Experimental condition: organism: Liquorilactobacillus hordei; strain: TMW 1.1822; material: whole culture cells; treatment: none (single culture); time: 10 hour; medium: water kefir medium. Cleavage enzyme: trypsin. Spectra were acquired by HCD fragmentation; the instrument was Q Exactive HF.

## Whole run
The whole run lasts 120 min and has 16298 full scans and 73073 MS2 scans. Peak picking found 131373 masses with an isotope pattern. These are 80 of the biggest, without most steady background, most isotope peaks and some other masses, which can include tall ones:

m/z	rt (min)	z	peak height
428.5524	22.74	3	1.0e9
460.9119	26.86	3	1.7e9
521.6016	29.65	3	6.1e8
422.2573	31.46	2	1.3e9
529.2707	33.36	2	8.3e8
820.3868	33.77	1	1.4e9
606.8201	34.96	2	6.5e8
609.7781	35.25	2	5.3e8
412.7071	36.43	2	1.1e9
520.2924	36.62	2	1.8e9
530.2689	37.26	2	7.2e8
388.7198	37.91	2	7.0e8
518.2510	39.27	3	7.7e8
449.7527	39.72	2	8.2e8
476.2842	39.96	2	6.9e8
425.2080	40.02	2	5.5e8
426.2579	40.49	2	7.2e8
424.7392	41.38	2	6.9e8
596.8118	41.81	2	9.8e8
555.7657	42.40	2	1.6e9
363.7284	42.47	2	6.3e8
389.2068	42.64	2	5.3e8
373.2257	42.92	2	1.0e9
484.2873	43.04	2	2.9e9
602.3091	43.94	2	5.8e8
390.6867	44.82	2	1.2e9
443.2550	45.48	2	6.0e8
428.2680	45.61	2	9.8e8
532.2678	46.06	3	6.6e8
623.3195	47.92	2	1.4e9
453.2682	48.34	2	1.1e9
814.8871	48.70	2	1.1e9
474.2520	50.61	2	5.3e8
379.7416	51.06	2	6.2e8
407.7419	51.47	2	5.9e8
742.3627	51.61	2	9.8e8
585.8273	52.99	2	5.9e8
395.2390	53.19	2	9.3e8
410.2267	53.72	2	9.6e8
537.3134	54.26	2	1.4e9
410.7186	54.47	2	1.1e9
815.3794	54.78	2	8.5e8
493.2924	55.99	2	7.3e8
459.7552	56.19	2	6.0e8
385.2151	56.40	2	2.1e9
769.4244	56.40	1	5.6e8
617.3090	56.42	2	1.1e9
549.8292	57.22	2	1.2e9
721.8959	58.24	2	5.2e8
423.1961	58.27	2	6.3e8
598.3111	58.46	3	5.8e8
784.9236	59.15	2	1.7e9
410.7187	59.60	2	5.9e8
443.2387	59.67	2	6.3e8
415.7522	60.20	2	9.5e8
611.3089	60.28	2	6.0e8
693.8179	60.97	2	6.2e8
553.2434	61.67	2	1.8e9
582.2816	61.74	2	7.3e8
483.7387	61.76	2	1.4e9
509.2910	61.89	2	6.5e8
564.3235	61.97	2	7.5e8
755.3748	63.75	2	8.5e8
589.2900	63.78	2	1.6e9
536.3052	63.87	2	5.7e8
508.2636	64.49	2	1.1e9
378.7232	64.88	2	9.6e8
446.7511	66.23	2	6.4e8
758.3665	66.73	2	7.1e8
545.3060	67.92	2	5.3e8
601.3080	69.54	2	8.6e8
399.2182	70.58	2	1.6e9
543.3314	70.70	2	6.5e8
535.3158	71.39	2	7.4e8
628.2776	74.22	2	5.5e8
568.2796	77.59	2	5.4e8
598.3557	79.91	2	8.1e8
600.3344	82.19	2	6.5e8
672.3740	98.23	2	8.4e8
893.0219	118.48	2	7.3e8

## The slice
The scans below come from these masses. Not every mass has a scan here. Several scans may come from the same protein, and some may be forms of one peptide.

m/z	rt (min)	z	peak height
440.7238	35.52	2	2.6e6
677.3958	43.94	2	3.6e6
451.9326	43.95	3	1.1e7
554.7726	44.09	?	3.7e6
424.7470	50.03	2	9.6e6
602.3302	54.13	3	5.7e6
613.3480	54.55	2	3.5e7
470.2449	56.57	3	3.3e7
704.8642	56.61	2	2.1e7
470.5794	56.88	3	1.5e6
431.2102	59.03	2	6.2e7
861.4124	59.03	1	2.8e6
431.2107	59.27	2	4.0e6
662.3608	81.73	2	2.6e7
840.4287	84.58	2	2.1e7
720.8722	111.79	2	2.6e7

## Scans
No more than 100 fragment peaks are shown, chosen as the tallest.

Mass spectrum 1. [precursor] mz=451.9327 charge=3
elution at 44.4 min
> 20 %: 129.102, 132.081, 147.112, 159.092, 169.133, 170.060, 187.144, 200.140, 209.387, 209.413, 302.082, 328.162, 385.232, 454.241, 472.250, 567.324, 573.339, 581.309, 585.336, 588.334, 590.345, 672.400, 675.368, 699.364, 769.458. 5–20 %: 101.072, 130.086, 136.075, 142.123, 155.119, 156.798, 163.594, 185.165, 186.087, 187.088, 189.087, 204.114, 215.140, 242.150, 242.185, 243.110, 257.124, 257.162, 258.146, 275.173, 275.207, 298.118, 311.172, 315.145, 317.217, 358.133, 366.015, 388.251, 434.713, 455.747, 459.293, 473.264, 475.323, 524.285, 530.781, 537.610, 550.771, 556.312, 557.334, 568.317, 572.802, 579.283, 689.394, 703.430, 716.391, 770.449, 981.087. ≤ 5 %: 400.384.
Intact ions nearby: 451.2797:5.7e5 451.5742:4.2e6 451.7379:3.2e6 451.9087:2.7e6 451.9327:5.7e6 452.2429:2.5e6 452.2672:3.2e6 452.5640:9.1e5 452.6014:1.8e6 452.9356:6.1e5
Likeliest peptide: KNAGTLPVNAAAVK
Match confidence: almost certain, 99%
Alternative assignments: none in contention
From: Phosphoglucomutase (BSQ49_03095, A0A3Q8C8Z5, Liquorilactobacillus hordei)
Assignments:
y1-H2O 129.102
y1-NH3 130.086
y1 147.112
internal AAV 242.150
internal NAG 243.110
internal NAA 257.124
internal PVN 311.172
y3 317.217
internal NAAA 328.162
y8 2+ 385.232
y4 388.251
b5-H2O 454.241
y5 459.293
b5 472.250
internal PVNAAA 524.285
y6-NH3 556.312
b6-H2O 567.324
y6 573.339
b6 585.336
y7 672.400
y8 769.458

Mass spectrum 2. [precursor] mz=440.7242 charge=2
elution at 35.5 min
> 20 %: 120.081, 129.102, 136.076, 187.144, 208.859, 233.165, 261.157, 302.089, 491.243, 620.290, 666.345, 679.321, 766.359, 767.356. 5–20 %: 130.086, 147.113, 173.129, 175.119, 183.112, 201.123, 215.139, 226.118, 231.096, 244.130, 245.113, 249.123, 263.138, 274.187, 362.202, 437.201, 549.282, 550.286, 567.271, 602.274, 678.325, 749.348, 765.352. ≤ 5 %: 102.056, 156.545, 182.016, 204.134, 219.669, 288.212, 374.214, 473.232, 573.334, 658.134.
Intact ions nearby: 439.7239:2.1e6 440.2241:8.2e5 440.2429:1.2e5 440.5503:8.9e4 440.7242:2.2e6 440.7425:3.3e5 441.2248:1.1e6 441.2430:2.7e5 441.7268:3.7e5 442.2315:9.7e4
Likeliest peptide: LFEETNK
Match confidence: almost certain, 99%
Alternative assignments: none in contention
From: Phosphoglucomutase (BSQ49_03095, A0A3Q8C8Z5, Liquorilactobacillus hordei)
Assignments:
Imm-E 102.056
Imm-F 120.081
y1-H2O 129.102
y1-NH3 130.086
y1 147.113
internal ET 231.096
a2 233.165
y2-NH3 244.130
b2 261.157
y3 362.202
y4-H2O 473.232
y4 491.243
b5-H2O 602.274
b5 620.290
y6-H2O 749.348
y6 767.356

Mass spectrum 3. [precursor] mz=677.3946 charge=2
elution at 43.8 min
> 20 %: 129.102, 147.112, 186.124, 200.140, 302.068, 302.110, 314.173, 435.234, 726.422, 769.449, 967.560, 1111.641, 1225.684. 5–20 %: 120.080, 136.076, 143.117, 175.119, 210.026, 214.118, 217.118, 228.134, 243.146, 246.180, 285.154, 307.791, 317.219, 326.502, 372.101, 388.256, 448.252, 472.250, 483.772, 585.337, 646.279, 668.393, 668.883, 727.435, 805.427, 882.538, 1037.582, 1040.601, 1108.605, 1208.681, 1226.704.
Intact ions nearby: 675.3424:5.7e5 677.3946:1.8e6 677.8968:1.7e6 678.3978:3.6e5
Same neutral mass as scan 1, in a different charge state. Shared peaks include scan 1's b5, b6, y1, y3, y4 and y8.
Likeliest peptide: KNAGTLPVNAAAVK
Match confidence: almost certain, 99%
Alternative assignments: none in contention
From: Phosphoglucomutase (BSQ49_03095, A0A3Q8C8Z5, Liquorilactobacillus hordei)
Assignments:
y1-H2O 129.102
y1 147.112
internal VN-CO 186.124
internal VN 214.118
b2 243.146
y2 246.180
internal VNA 285.154
y3 317.219
y4 388.256
b9 2+ 448.252
b5 472.250
b10 2+ 483.772
b6 585.337
prec-H2O 2+ 668.393
prec-NH3 2+ 668.883
y8 769.449
y9 882.538
b11 1037.582
y11 1040.601
b12 1108.605
y12 1111.641
y13-NH3 1208.681
y13 1225.684

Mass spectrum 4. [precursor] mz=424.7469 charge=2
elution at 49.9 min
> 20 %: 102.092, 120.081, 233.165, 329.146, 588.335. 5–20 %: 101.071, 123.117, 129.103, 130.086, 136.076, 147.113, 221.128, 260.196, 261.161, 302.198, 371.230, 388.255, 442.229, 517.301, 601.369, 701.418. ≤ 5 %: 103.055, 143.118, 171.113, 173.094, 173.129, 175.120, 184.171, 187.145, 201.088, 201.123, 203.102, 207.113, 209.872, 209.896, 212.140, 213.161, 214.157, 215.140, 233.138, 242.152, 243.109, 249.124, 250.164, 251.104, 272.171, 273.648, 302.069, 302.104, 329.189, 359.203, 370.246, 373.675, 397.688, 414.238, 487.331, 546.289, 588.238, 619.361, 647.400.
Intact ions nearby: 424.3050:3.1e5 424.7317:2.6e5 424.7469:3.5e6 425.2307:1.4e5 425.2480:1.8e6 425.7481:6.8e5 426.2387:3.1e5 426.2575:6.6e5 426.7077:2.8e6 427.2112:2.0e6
Likeliest peptide: FIAEQIK
Match confidence: highly likely, 95%
Alternative assignments: FIAEQLK (less likely, 5%)
The sequence fits with Ile and with Leu.
From: Phosphoglucomutase (BSQ49_03095, A0A3Q8C8Z5, Liquorilactobacillus hordei)
Assignments under the best match:
Imm-Q 101.071
Imm-F 120.081
y1-H2O 129.103
y1-NH3 130.086
y1 147.113
internal AE-CO 173.094
internal AE 201.088
internal QI-CO 214.157
a2 233.165
internal QI 242.152
y2 260.196
b2 261.161
internal AEQ 329.146
y3-H2O 370.246
y3-NH3 371.230
y3 388.255
internal IAEQ 442.229
y4 517.301
y5 588.335
y6 701.418

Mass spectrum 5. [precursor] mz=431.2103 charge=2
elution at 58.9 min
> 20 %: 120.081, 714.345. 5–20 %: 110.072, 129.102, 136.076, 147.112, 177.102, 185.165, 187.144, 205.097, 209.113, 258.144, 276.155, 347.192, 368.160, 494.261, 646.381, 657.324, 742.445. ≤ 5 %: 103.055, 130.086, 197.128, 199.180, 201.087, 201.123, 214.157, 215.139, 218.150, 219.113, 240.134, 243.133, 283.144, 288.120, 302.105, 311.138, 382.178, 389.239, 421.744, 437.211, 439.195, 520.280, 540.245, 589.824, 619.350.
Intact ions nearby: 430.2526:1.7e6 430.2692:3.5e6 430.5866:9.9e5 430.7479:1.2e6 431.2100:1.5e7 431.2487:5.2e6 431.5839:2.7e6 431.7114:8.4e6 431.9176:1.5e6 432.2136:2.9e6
Likeliest peptide: FGYFAEK
Match confidence: almost certain, 99%
Alternative assignments: none in contention
From: Phosphoglucomutase (BSQ49_03095, A0A3Q8C8Z5, Liquorilactobacillus hordei)
Assignments:
Imm-F 120.081
y1-H2O 129.102
y1-NH3 130.086
Imm-Y 136.076
y1 147.112
a2 177.102
internal AE 201.087
b2 205.097
internal FA 219.113
y2-H2O 258.144
y2 276.155
internal YF-CO 283.144
internal YF 311.138
y3 347.192
b3 368.160
internal YFA 382.178
internal GYFA 439.195
y4 494.261
y5 657.324
y6 714.345

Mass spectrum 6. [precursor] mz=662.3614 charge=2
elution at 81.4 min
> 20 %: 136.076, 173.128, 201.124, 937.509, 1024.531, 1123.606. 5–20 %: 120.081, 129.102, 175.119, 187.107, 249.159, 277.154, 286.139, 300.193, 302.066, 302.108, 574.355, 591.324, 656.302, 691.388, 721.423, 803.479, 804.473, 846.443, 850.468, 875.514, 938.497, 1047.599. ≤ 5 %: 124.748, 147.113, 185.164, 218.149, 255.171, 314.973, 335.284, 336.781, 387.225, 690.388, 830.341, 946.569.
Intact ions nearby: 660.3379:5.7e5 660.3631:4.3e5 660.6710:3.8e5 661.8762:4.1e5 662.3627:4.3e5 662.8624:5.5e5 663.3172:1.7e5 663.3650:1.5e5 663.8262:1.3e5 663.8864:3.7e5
Likeliest peptide: SIVSSEFATAIAK
Match confidence: almost certain, 99%
Alternative assignments: none in contention
From: Phosphoglucomutase (BSQ49_03095, A0A3Q8C8Z5, Liquorilactobacillus hordei)
Assignments:
Imm-F 120.081
y1-H2O 129.102
y1 147.113
a2 173.128
internal VS 187.107
b2 201.124
y2 218.149
b3 300.193
b4 387.225
y6 574.355
y7 721.423
y8 850.468
y9 937.509
y10 1024.531
y11 1123.606

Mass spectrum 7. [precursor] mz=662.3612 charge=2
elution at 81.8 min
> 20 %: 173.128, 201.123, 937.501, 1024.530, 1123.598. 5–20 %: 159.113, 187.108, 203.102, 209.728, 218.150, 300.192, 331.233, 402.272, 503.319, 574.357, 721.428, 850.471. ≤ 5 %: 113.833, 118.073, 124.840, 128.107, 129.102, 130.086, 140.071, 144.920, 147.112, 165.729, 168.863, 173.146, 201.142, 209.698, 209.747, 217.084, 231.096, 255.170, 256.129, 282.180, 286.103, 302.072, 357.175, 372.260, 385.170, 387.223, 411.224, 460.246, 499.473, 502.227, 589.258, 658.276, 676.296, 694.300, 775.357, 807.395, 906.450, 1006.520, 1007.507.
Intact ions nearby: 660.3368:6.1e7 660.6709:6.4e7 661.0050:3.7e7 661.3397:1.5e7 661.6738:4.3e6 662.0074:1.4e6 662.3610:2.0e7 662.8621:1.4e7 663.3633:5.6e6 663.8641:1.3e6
The same precursor as scan 6 and at about the same time. The peaks in common include scan 6's y1, y2, y6, y7, y8, y9, y10 and y11.
Likeliest peptide: SIVSSEFATAIAK
Match confidence: almost certain, 99%
Alternative assignments: none in contention
From: Phosphoglucomutase (BSQ49_03095, A0A3Q8C8Z5, Liquorilactobacillus hordei)
Assignments:
y1-H2O 129.102
y1-NH3 130.086
y1 147.112
internal VS-CO 159.113
a2 173.128
internal VS 187.108
b2 201.123
internal SE 217.084
y2 218.150
b3-H2O 282.180
b3 300.192
y3 331.233
b4 387.223
y4 402.272
y9-H2O 2+ 460.246
y5 503.319
y6 574.357
y7 721.428
y8 850.471
y9 937.501
y10-H2O 1006.520
y10-NH3 1007.507
y10 1024.530
y11 1123.598

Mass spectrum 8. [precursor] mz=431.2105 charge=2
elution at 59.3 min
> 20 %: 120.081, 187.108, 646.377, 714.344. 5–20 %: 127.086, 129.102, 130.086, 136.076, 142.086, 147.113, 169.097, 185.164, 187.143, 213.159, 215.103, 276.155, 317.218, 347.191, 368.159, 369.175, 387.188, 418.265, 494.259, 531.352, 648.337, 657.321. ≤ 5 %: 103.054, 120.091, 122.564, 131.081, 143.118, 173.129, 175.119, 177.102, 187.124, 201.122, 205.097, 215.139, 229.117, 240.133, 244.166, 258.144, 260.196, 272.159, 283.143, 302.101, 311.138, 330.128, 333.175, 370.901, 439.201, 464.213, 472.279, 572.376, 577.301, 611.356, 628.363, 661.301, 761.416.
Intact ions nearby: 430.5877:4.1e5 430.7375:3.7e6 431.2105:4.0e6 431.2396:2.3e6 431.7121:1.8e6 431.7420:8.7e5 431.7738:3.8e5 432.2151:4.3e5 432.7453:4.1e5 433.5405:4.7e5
Same precursor as scan 5 and at about the same time. Recurring here: that scan's b2, b3, y1, y2, y3, y4, y5 and y6.
Likeliest peptide: FGYFAEK
Match confidence: almost certain, 99%
Alternative assignments: none in contention
From: Phosphoglucomutase (BSQ49_03095, A0A3Q8C8Z5, Liquorilactobacillus hordei)
Assignments:
Imm-F 120.081
y1-H2O 129.102
y1-NH3 130.086
Imm-Y 136.076
y1 147.113
a2 177.102
b2 205.097
y2-H2O 258.144
y2 276.155
y3 347.191
b3 368.159
y4 494.259
y5 657.321
y6 714.344
Further peaks fit a co-eluting peptide: DVDLTGIK (2+), giving b2 215.103, y2 260.196, y3 317.218, b3 330.128, y4 418.265, y5 531.352, y6 646.377

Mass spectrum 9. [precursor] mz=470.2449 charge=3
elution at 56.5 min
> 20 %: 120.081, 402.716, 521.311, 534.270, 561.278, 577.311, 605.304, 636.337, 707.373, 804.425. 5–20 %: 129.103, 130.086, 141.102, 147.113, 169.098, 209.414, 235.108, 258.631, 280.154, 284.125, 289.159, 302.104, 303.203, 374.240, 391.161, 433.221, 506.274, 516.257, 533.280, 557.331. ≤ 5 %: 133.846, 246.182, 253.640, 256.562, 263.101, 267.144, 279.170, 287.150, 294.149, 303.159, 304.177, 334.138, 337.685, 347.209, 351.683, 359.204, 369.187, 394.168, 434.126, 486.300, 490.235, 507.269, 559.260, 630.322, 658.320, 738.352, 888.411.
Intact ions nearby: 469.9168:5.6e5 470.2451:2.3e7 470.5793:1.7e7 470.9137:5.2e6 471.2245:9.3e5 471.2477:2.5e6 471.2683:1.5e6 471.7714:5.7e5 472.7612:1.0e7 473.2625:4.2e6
Likeliest peptide: FRETAPADFAGVK
Match confidence: almost certain, 99%
Alternative assignments: none in contention
From: Phosphoglucomutase (BSQ49_03095, A0A3Q8C8Z5, Liquorilactobacillus hordei)
Assignments:
Imm-F 120.081
y1-H2O 129.103
y1-NH3 130.086
internal AP-CO 141.102
y1 147.113
internal AP 169.098
internal DF-CO 235.108
y2 246.182
b4-H2O 2+ 258.631
internal DF 263.101
internal PAD 284.125
b2-NH3 287.150
b5-H2O 2+ 294.149
b5 2+ 303.159
y3 303.203
b2 304.177
internal ADF 334.138
b6 2+ 351.683
y11 3+ 369.187
y4 374.240
internal DFAG 391.161
y8 2+ 402.716
b3 433.221
a4 506.274
b4-H2O 516.257
y5 521.311
b4 534.270
a5 577.311
b5 605.304
y6 636.337
y7 707.373
y8 804.425

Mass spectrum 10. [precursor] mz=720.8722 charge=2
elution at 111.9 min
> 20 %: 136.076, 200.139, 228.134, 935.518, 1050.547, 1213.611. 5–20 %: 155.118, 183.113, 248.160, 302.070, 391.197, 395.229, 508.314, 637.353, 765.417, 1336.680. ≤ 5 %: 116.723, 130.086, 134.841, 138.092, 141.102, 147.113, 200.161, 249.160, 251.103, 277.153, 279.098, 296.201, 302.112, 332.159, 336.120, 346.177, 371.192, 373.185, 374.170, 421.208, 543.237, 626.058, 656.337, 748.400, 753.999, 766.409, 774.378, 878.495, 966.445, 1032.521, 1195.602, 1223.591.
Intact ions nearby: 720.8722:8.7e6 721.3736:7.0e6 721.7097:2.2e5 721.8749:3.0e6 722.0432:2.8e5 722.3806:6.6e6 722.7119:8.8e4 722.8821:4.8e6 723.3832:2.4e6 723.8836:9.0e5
Likeliest peptide: NLYDGLQELFTK
Match confidence: almost certain, 99%
Alternative assignments: none in contention
From: Phosphoglucomutase (BSQ49_03095, A0A3Q8C8Z5, Liquorilactobacillus hordei)
Assignments:
y1-NH3 130.086
Imm-Y 136.076
y1 147.113
a2 200.139
b2 228.134
y2 248.160
internal LY-CO 249.160
internal YD-CO 251.103
internal LY 277.153
internal YD 279.098
internal YDG 336.120
internal LQE 371.192
b3-H2O 373.185
b3-NH3 374.170
b3 391.197
y3 395.229
y4 508.314
y5 637.353
y6 765.417
y7 878.495
y8 935.518
y9 1050.547
y10-H2O 1195.602
y10 1213.611

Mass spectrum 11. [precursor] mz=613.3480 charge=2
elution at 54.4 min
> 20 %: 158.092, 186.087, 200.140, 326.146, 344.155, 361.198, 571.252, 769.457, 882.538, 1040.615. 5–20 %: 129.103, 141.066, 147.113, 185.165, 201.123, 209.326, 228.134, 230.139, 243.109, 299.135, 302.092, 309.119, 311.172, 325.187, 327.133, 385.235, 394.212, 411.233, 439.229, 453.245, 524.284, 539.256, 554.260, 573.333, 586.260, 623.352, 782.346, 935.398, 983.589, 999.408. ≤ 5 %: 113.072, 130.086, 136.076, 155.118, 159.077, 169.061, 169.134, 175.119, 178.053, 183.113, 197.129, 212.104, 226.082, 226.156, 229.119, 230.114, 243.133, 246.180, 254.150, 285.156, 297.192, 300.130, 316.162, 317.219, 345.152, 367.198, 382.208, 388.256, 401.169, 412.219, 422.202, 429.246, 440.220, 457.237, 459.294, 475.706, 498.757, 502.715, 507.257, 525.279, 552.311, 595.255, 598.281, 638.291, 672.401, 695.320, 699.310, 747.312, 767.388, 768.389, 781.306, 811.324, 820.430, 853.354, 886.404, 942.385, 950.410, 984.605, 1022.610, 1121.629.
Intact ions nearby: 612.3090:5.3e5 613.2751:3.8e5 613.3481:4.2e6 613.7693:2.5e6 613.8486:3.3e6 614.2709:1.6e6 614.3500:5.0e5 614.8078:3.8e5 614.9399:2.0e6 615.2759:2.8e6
Compared with scan 3, the neutral mass is about 128.09 Da lighter. Shared peaks include that scan's y1, y2, y3, y4, y8, y9 and y11. Moved by the same mass: scan 3's b5 to 344.155 (b4 here), b6 to 457.237 (b5 here).
Likeliest peptide: NAGTLPVNAAAVK
Match confidence: almost certain, 99%
Alternative assignments: none in contention
From: Phosphoglucomutase (BSQ49_03095, A0A3Q8C8Z5, Liquorilactobacillus hordei)
Assignments:
y1-H2O 129.103
y1-NH3 130.086
internal GT-H2O 141.066
y1 147.113
a2 158.092
internal GT 159.077
b2-NH3 169.061
internal PV-CO 169.134
b2 186.087
internal PV 197.129
internal AGT-H2O 212.104
b3-NH3 226.082
internal AGT 230.114
b3 243.109
y2 246.180
internal VNA 285.156
internal PVN 311.172
a4 316.162
y3 317.219
b4-H2O 326.146
b4-NH3 327.133
b4 344.155
internal PVNA 382.208
y8 2+ 385.235
y4 388.256
a5 429.246
b5-H2O 439.229
b5-NH3 440.220
internal PVNAA 453.245
b5 457.237
y5 459.294
internal PVNAAA 524.284
y6 573.333
y7 672.401
y8 769.457
b9-H2O 820.430
y9 882.538
y10 983.589
y11-H2O 1022.610
y11 1040.615

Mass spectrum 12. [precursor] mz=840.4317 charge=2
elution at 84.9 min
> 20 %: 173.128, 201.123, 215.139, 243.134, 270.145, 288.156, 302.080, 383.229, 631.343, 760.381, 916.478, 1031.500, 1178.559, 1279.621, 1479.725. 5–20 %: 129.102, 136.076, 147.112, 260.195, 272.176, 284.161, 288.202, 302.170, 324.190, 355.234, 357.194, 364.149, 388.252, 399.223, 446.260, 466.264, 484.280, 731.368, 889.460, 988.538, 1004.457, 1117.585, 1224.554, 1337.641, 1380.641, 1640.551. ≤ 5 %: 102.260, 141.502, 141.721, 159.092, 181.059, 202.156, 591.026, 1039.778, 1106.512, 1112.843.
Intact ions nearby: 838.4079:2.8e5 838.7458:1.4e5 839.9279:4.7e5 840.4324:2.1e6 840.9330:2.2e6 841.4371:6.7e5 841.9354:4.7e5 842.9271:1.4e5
Likeliest peptide: TVSLTFDGVEGADQIK
Match confidence: highly likely, 90%
Alternative assignments: none in contention
From: Phosphoglucomutase (BSQ49_03095, A0A3Q8C8Z5, Liquorilactobacillus hordei)
Assignments:
y1-H2O 129.102
y1 147.112
a2 173.128
b2 201.123
internal LT 215.139
y2 260.195
b3-H2O 270.145
internal SLT-H2O 284.161
b3 288.156
internal SLT 302.170
internal TFD 364.149
b4-H2O 383.229
y3 388.252
b5-H2O 484.280
y6 631.343
y14-H2O 2+ 731.368
y7 760.381
y9 916.478
y10 1031.500
y11 1178.559
y12 1279.621
y14 1479.725

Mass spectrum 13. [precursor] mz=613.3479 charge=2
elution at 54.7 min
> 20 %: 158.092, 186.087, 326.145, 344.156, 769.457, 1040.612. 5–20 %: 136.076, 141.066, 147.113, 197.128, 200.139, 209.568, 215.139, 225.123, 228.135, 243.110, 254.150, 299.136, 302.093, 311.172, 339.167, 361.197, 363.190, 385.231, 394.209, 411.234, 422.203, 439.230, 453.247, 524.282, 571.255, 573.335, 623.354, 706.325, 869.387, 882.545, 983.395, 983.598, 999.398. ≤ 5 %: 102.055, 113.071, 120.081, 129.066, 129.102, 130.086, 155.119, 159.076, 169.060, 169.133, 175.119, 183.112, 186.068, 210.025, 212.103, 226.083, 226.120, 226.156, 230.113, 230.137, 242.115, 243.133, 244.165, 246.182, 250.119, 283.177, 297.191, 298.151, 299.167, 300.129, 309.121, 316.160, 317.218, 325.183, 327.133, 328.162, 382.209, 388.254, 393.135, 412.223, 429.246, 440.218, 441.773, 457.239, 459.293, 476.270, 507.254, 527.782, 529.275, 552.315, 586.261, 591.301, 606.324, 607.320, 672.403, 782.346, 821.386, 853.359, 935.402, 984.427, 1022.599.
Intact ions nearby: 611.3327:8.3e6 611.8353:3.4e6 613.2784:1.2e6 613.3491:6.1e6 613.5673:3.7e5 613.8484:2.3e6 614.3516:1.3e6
The same precursor as scan 11 and at about the same time. Shared peaks include scan 11's y5, y6, y7, y8, y8 2+, y9, y10 and y11.
Likeliest peptide: NAGTLPVNAAAVK
Match confidence: almost certain, 99%
Alternative assignments: none in contention
From: Phosphoglucomutase (BSQ49_03095, A0A3Q8C8Z5, Liquorilactobacillus hordei)
Assignments:
internal AG 129.066
y1-H2O 129.102
y1-NH3 130.086
internal GT-H2O 141.066
y1 147.113
a2 158.092
internal GT 159.076
b2-NH3 169.060
internal PV-CO 169.133
b2 186.087
internal PV 197.128
internal AGT-H2O 212.103
internal TL 215.139
b3-NH3 226.083
internal AGT 230.113
b3 243.110
y2 246.182
internal PVN 311.172
a4 316.160
y3 317.218
b4-H2O 326.145
b4-NH3 327.133
internal NAAA 328.162
b4 344.156
internal PVNA 382.209
y8 2+ 385.231
y4 388.254
a5 429.246
b5-H2O 439.230
b5-NH3 440.218
y9 2+ 441.773
internal PVNAA 453.247
b5 457.239
y5 459.293
internal PVNAAA 524.282
y6 573.335
y7 672.403
y8 769.457
y9 882.545
y10 983.598
y11-H2O 1022.599
y11 1040.612
Further peaks fit a co-eluting peptide: EINYDDLSEK (2+), giving b2 243.133, y3 363.190, y4 476.270, y5 591.301, y6 706.325, y7 869.387

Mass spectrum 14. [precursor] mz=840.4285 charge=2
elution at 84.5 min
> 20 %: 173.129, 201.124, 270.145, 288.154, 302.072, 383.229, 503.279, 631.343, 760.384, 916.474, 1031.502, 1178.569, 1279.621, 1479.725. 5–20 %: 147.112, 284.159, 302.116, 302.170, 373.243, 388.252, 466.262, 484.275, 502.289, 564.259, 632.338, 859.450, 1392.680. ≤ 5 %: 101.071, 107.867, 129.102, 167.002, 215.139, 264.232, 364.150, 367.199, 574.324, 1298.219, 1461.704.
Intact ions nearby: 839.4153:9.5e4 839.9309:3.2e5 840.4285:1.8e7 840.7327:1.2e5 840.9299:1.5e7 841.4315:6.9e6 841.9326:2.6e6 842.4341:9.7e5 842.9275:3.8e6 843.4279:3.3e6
Same precursor as scan 12 and at about the same time. The peaks in common include scan 12's y3, y6, y7, y9, y10, y11, y12 and y14.
Likeliest peptide: TVSLTFDGVEGADQIK
Match confidence: almost certain, 99%
Alternative assignments: none in contention
From: Phosphoglucomutase (BSQ49_03095, A0A3Q8C8Z5, Liquorilactobacillus hordei)
Assignments:
Imm-Q 101.071
y1-H2O 129.102
y1 147.112
a2 173.129
b2 201.124
internal LT 215.139
b3-H2O 270.145
internal SLT-H2O 284.159
b3 288.154
internal SLT 302.170
internal TFD 364.150
b4-H2O 383.229
y3 388.252
b5-H2O 484.275
b5 502.289
y4 503.279
y5 574.324
y6 631.343
y7 760.384
y8 859.450
y9 916.474
y10 1031.502
y11 1178.569
y12 1279.621
y13 1392.680
y14-H2O 1461.704
y14 1479.725

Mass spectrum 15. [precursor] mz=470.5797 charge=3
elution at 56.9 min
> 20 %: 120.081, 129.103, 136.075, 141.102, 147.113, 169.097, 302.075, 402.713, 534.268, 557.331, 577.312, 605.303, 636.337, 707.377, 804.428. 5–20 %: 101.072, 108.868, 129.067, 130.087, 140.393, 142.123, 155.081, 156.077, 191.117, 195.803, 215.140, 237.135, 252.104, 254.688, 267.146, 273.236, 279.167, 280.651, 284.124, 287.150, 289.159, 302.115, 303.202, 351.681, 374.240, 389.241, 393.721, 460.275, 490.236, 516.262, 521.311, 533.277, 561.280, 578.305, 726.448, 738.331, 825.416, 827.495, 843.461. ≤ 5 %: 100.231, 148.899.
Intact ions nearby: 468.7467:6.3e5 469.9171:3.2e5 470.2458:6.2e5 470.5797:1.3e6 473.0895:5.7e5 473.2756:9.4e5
Likeliest peptide: FRETAPADFAGVK at M+1
Match confidence: almost certain, 99%
Alternative assignments: none in contention
From: Phosphoglucomutase (BSQ49_03095, A0A3Q8C8Z5, Liquorilactobacillus hordei)
Assignments:
internal AG-CO 101.072
Imm-F 120.081
internal AG 129.067
y1-H2O 129.103
y1-NH3 130.087
internal AP-CO 141.102
y1 147.113
internal AP 169.097
internal PAD 284.124
b2-NH3 287.150
y3 303.202
b6 2+ 351.681
y4 374.240
y8 2+ 402.713
b4-H2O 516.262
y5 521.311
b4 534.268
a5 577.312
b5 605.303
y6 636.337
y7 707.377
y8 804.428

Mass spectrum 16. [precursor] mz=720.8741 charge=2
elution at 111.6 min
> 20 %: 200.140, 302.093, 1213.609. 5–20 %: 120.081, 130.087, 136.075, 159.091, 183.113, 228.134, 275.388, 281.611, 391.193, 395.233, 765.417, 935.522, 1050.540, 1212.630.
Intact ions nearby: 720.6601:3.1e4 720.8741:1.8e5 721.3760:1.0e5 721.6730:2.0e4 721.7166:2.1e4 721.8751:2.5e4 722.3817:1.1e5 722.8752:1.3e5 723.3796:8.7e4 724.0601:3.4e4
Same precursor as scan 10 and at about the same time. Recurring here: that scan's b2, b3, y3, y6, y8, y9 and y10.
Likeliest peptide: NLYDGLQELFTK
Match confidence: highly likely, 90%
Alternative assignments: none in contention
From: Phosphoglucomutase (BSQ49_03095, A0A3Q8C8Z5, Liquorilactobacillus hordei)
Assignments:
Imm-F 120.081
y1-NH3 130.087
Imm-Y 136.075
a2 200.140
b2 228.134
b3 391.193
y3 395.233
y6 765.417
y8 935.522
y9 1050.540
y10 1213.609

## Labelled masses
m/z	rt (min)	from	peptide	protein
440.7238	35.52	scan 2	LFEETNK	Phosphoglucomutase (A0A3Q8C8Z5)
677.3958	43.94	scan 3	KNAGTLPVNAAAVK	Phosphoglucomutase (A0A3Q8C8Z5)
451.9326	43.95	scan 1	KNAGTLPVNAAAVK	Phosphoglucomutase (A0A3Q8C8Z5)
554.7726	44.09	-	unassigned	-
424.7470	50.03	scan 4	FIAEQIK	Phosphoglucomutase (A0A3Q8C8Z5)
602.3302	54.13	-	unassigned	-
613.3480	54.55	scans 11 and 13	NAGTLPVNAAAVK	Phosphoglucomutase (A0A3Q8C8Z5)
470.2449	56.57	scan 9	FRETAPADFAGVK	Phosphoglucomutase (A0A3Q8C8Z5)
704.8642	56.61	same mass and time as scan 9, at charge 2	FRETAPADFAGVK	Phosphoglucomutase (A0A3Q8C8Z5)
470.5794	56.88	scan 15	FRETAPADFAGVK at M+1	Phosphoglucomutase (A0A3Q8C8Z5)
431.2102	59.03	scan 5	FGYFAEK	Phosphoglucomutase (A0A3Q8C8Z5)
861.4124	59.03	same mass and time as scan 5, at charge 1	FGYFAEK	Phosphoglucomutase (A0A3Q8C8Z5)
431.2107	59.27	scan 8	FGYFAEK	Phosphoglucomutase (A0A3Q8C8Z5)
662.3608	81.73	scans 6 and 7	SIVSSEFATAIAK	Phosphoglucomutase (A0A3Q8C8Z5)
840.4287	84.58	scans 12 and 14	TVSLTFDGVEGADQIK	Phosphoglucomutase (A0A3Q8C8Z5)
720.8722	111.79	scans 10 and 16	NLYDGLQELFTK	Phosphoglucomutase (A0A3Q8C8Z5)

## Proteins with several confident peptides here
- Scans 1, 2, 3, 4, 5, 6, 7, 8, 9, 10, 11, 12, 13, 14, 15 and 16: 9 peptides of Phosphoglucomutase (BSQ49_03095, A0A3Q8C8Z5, Liquorilactobacillus hordei). These scans cover residues 343-369, 384-397, 441-475 and 481-493 of its 575 residues.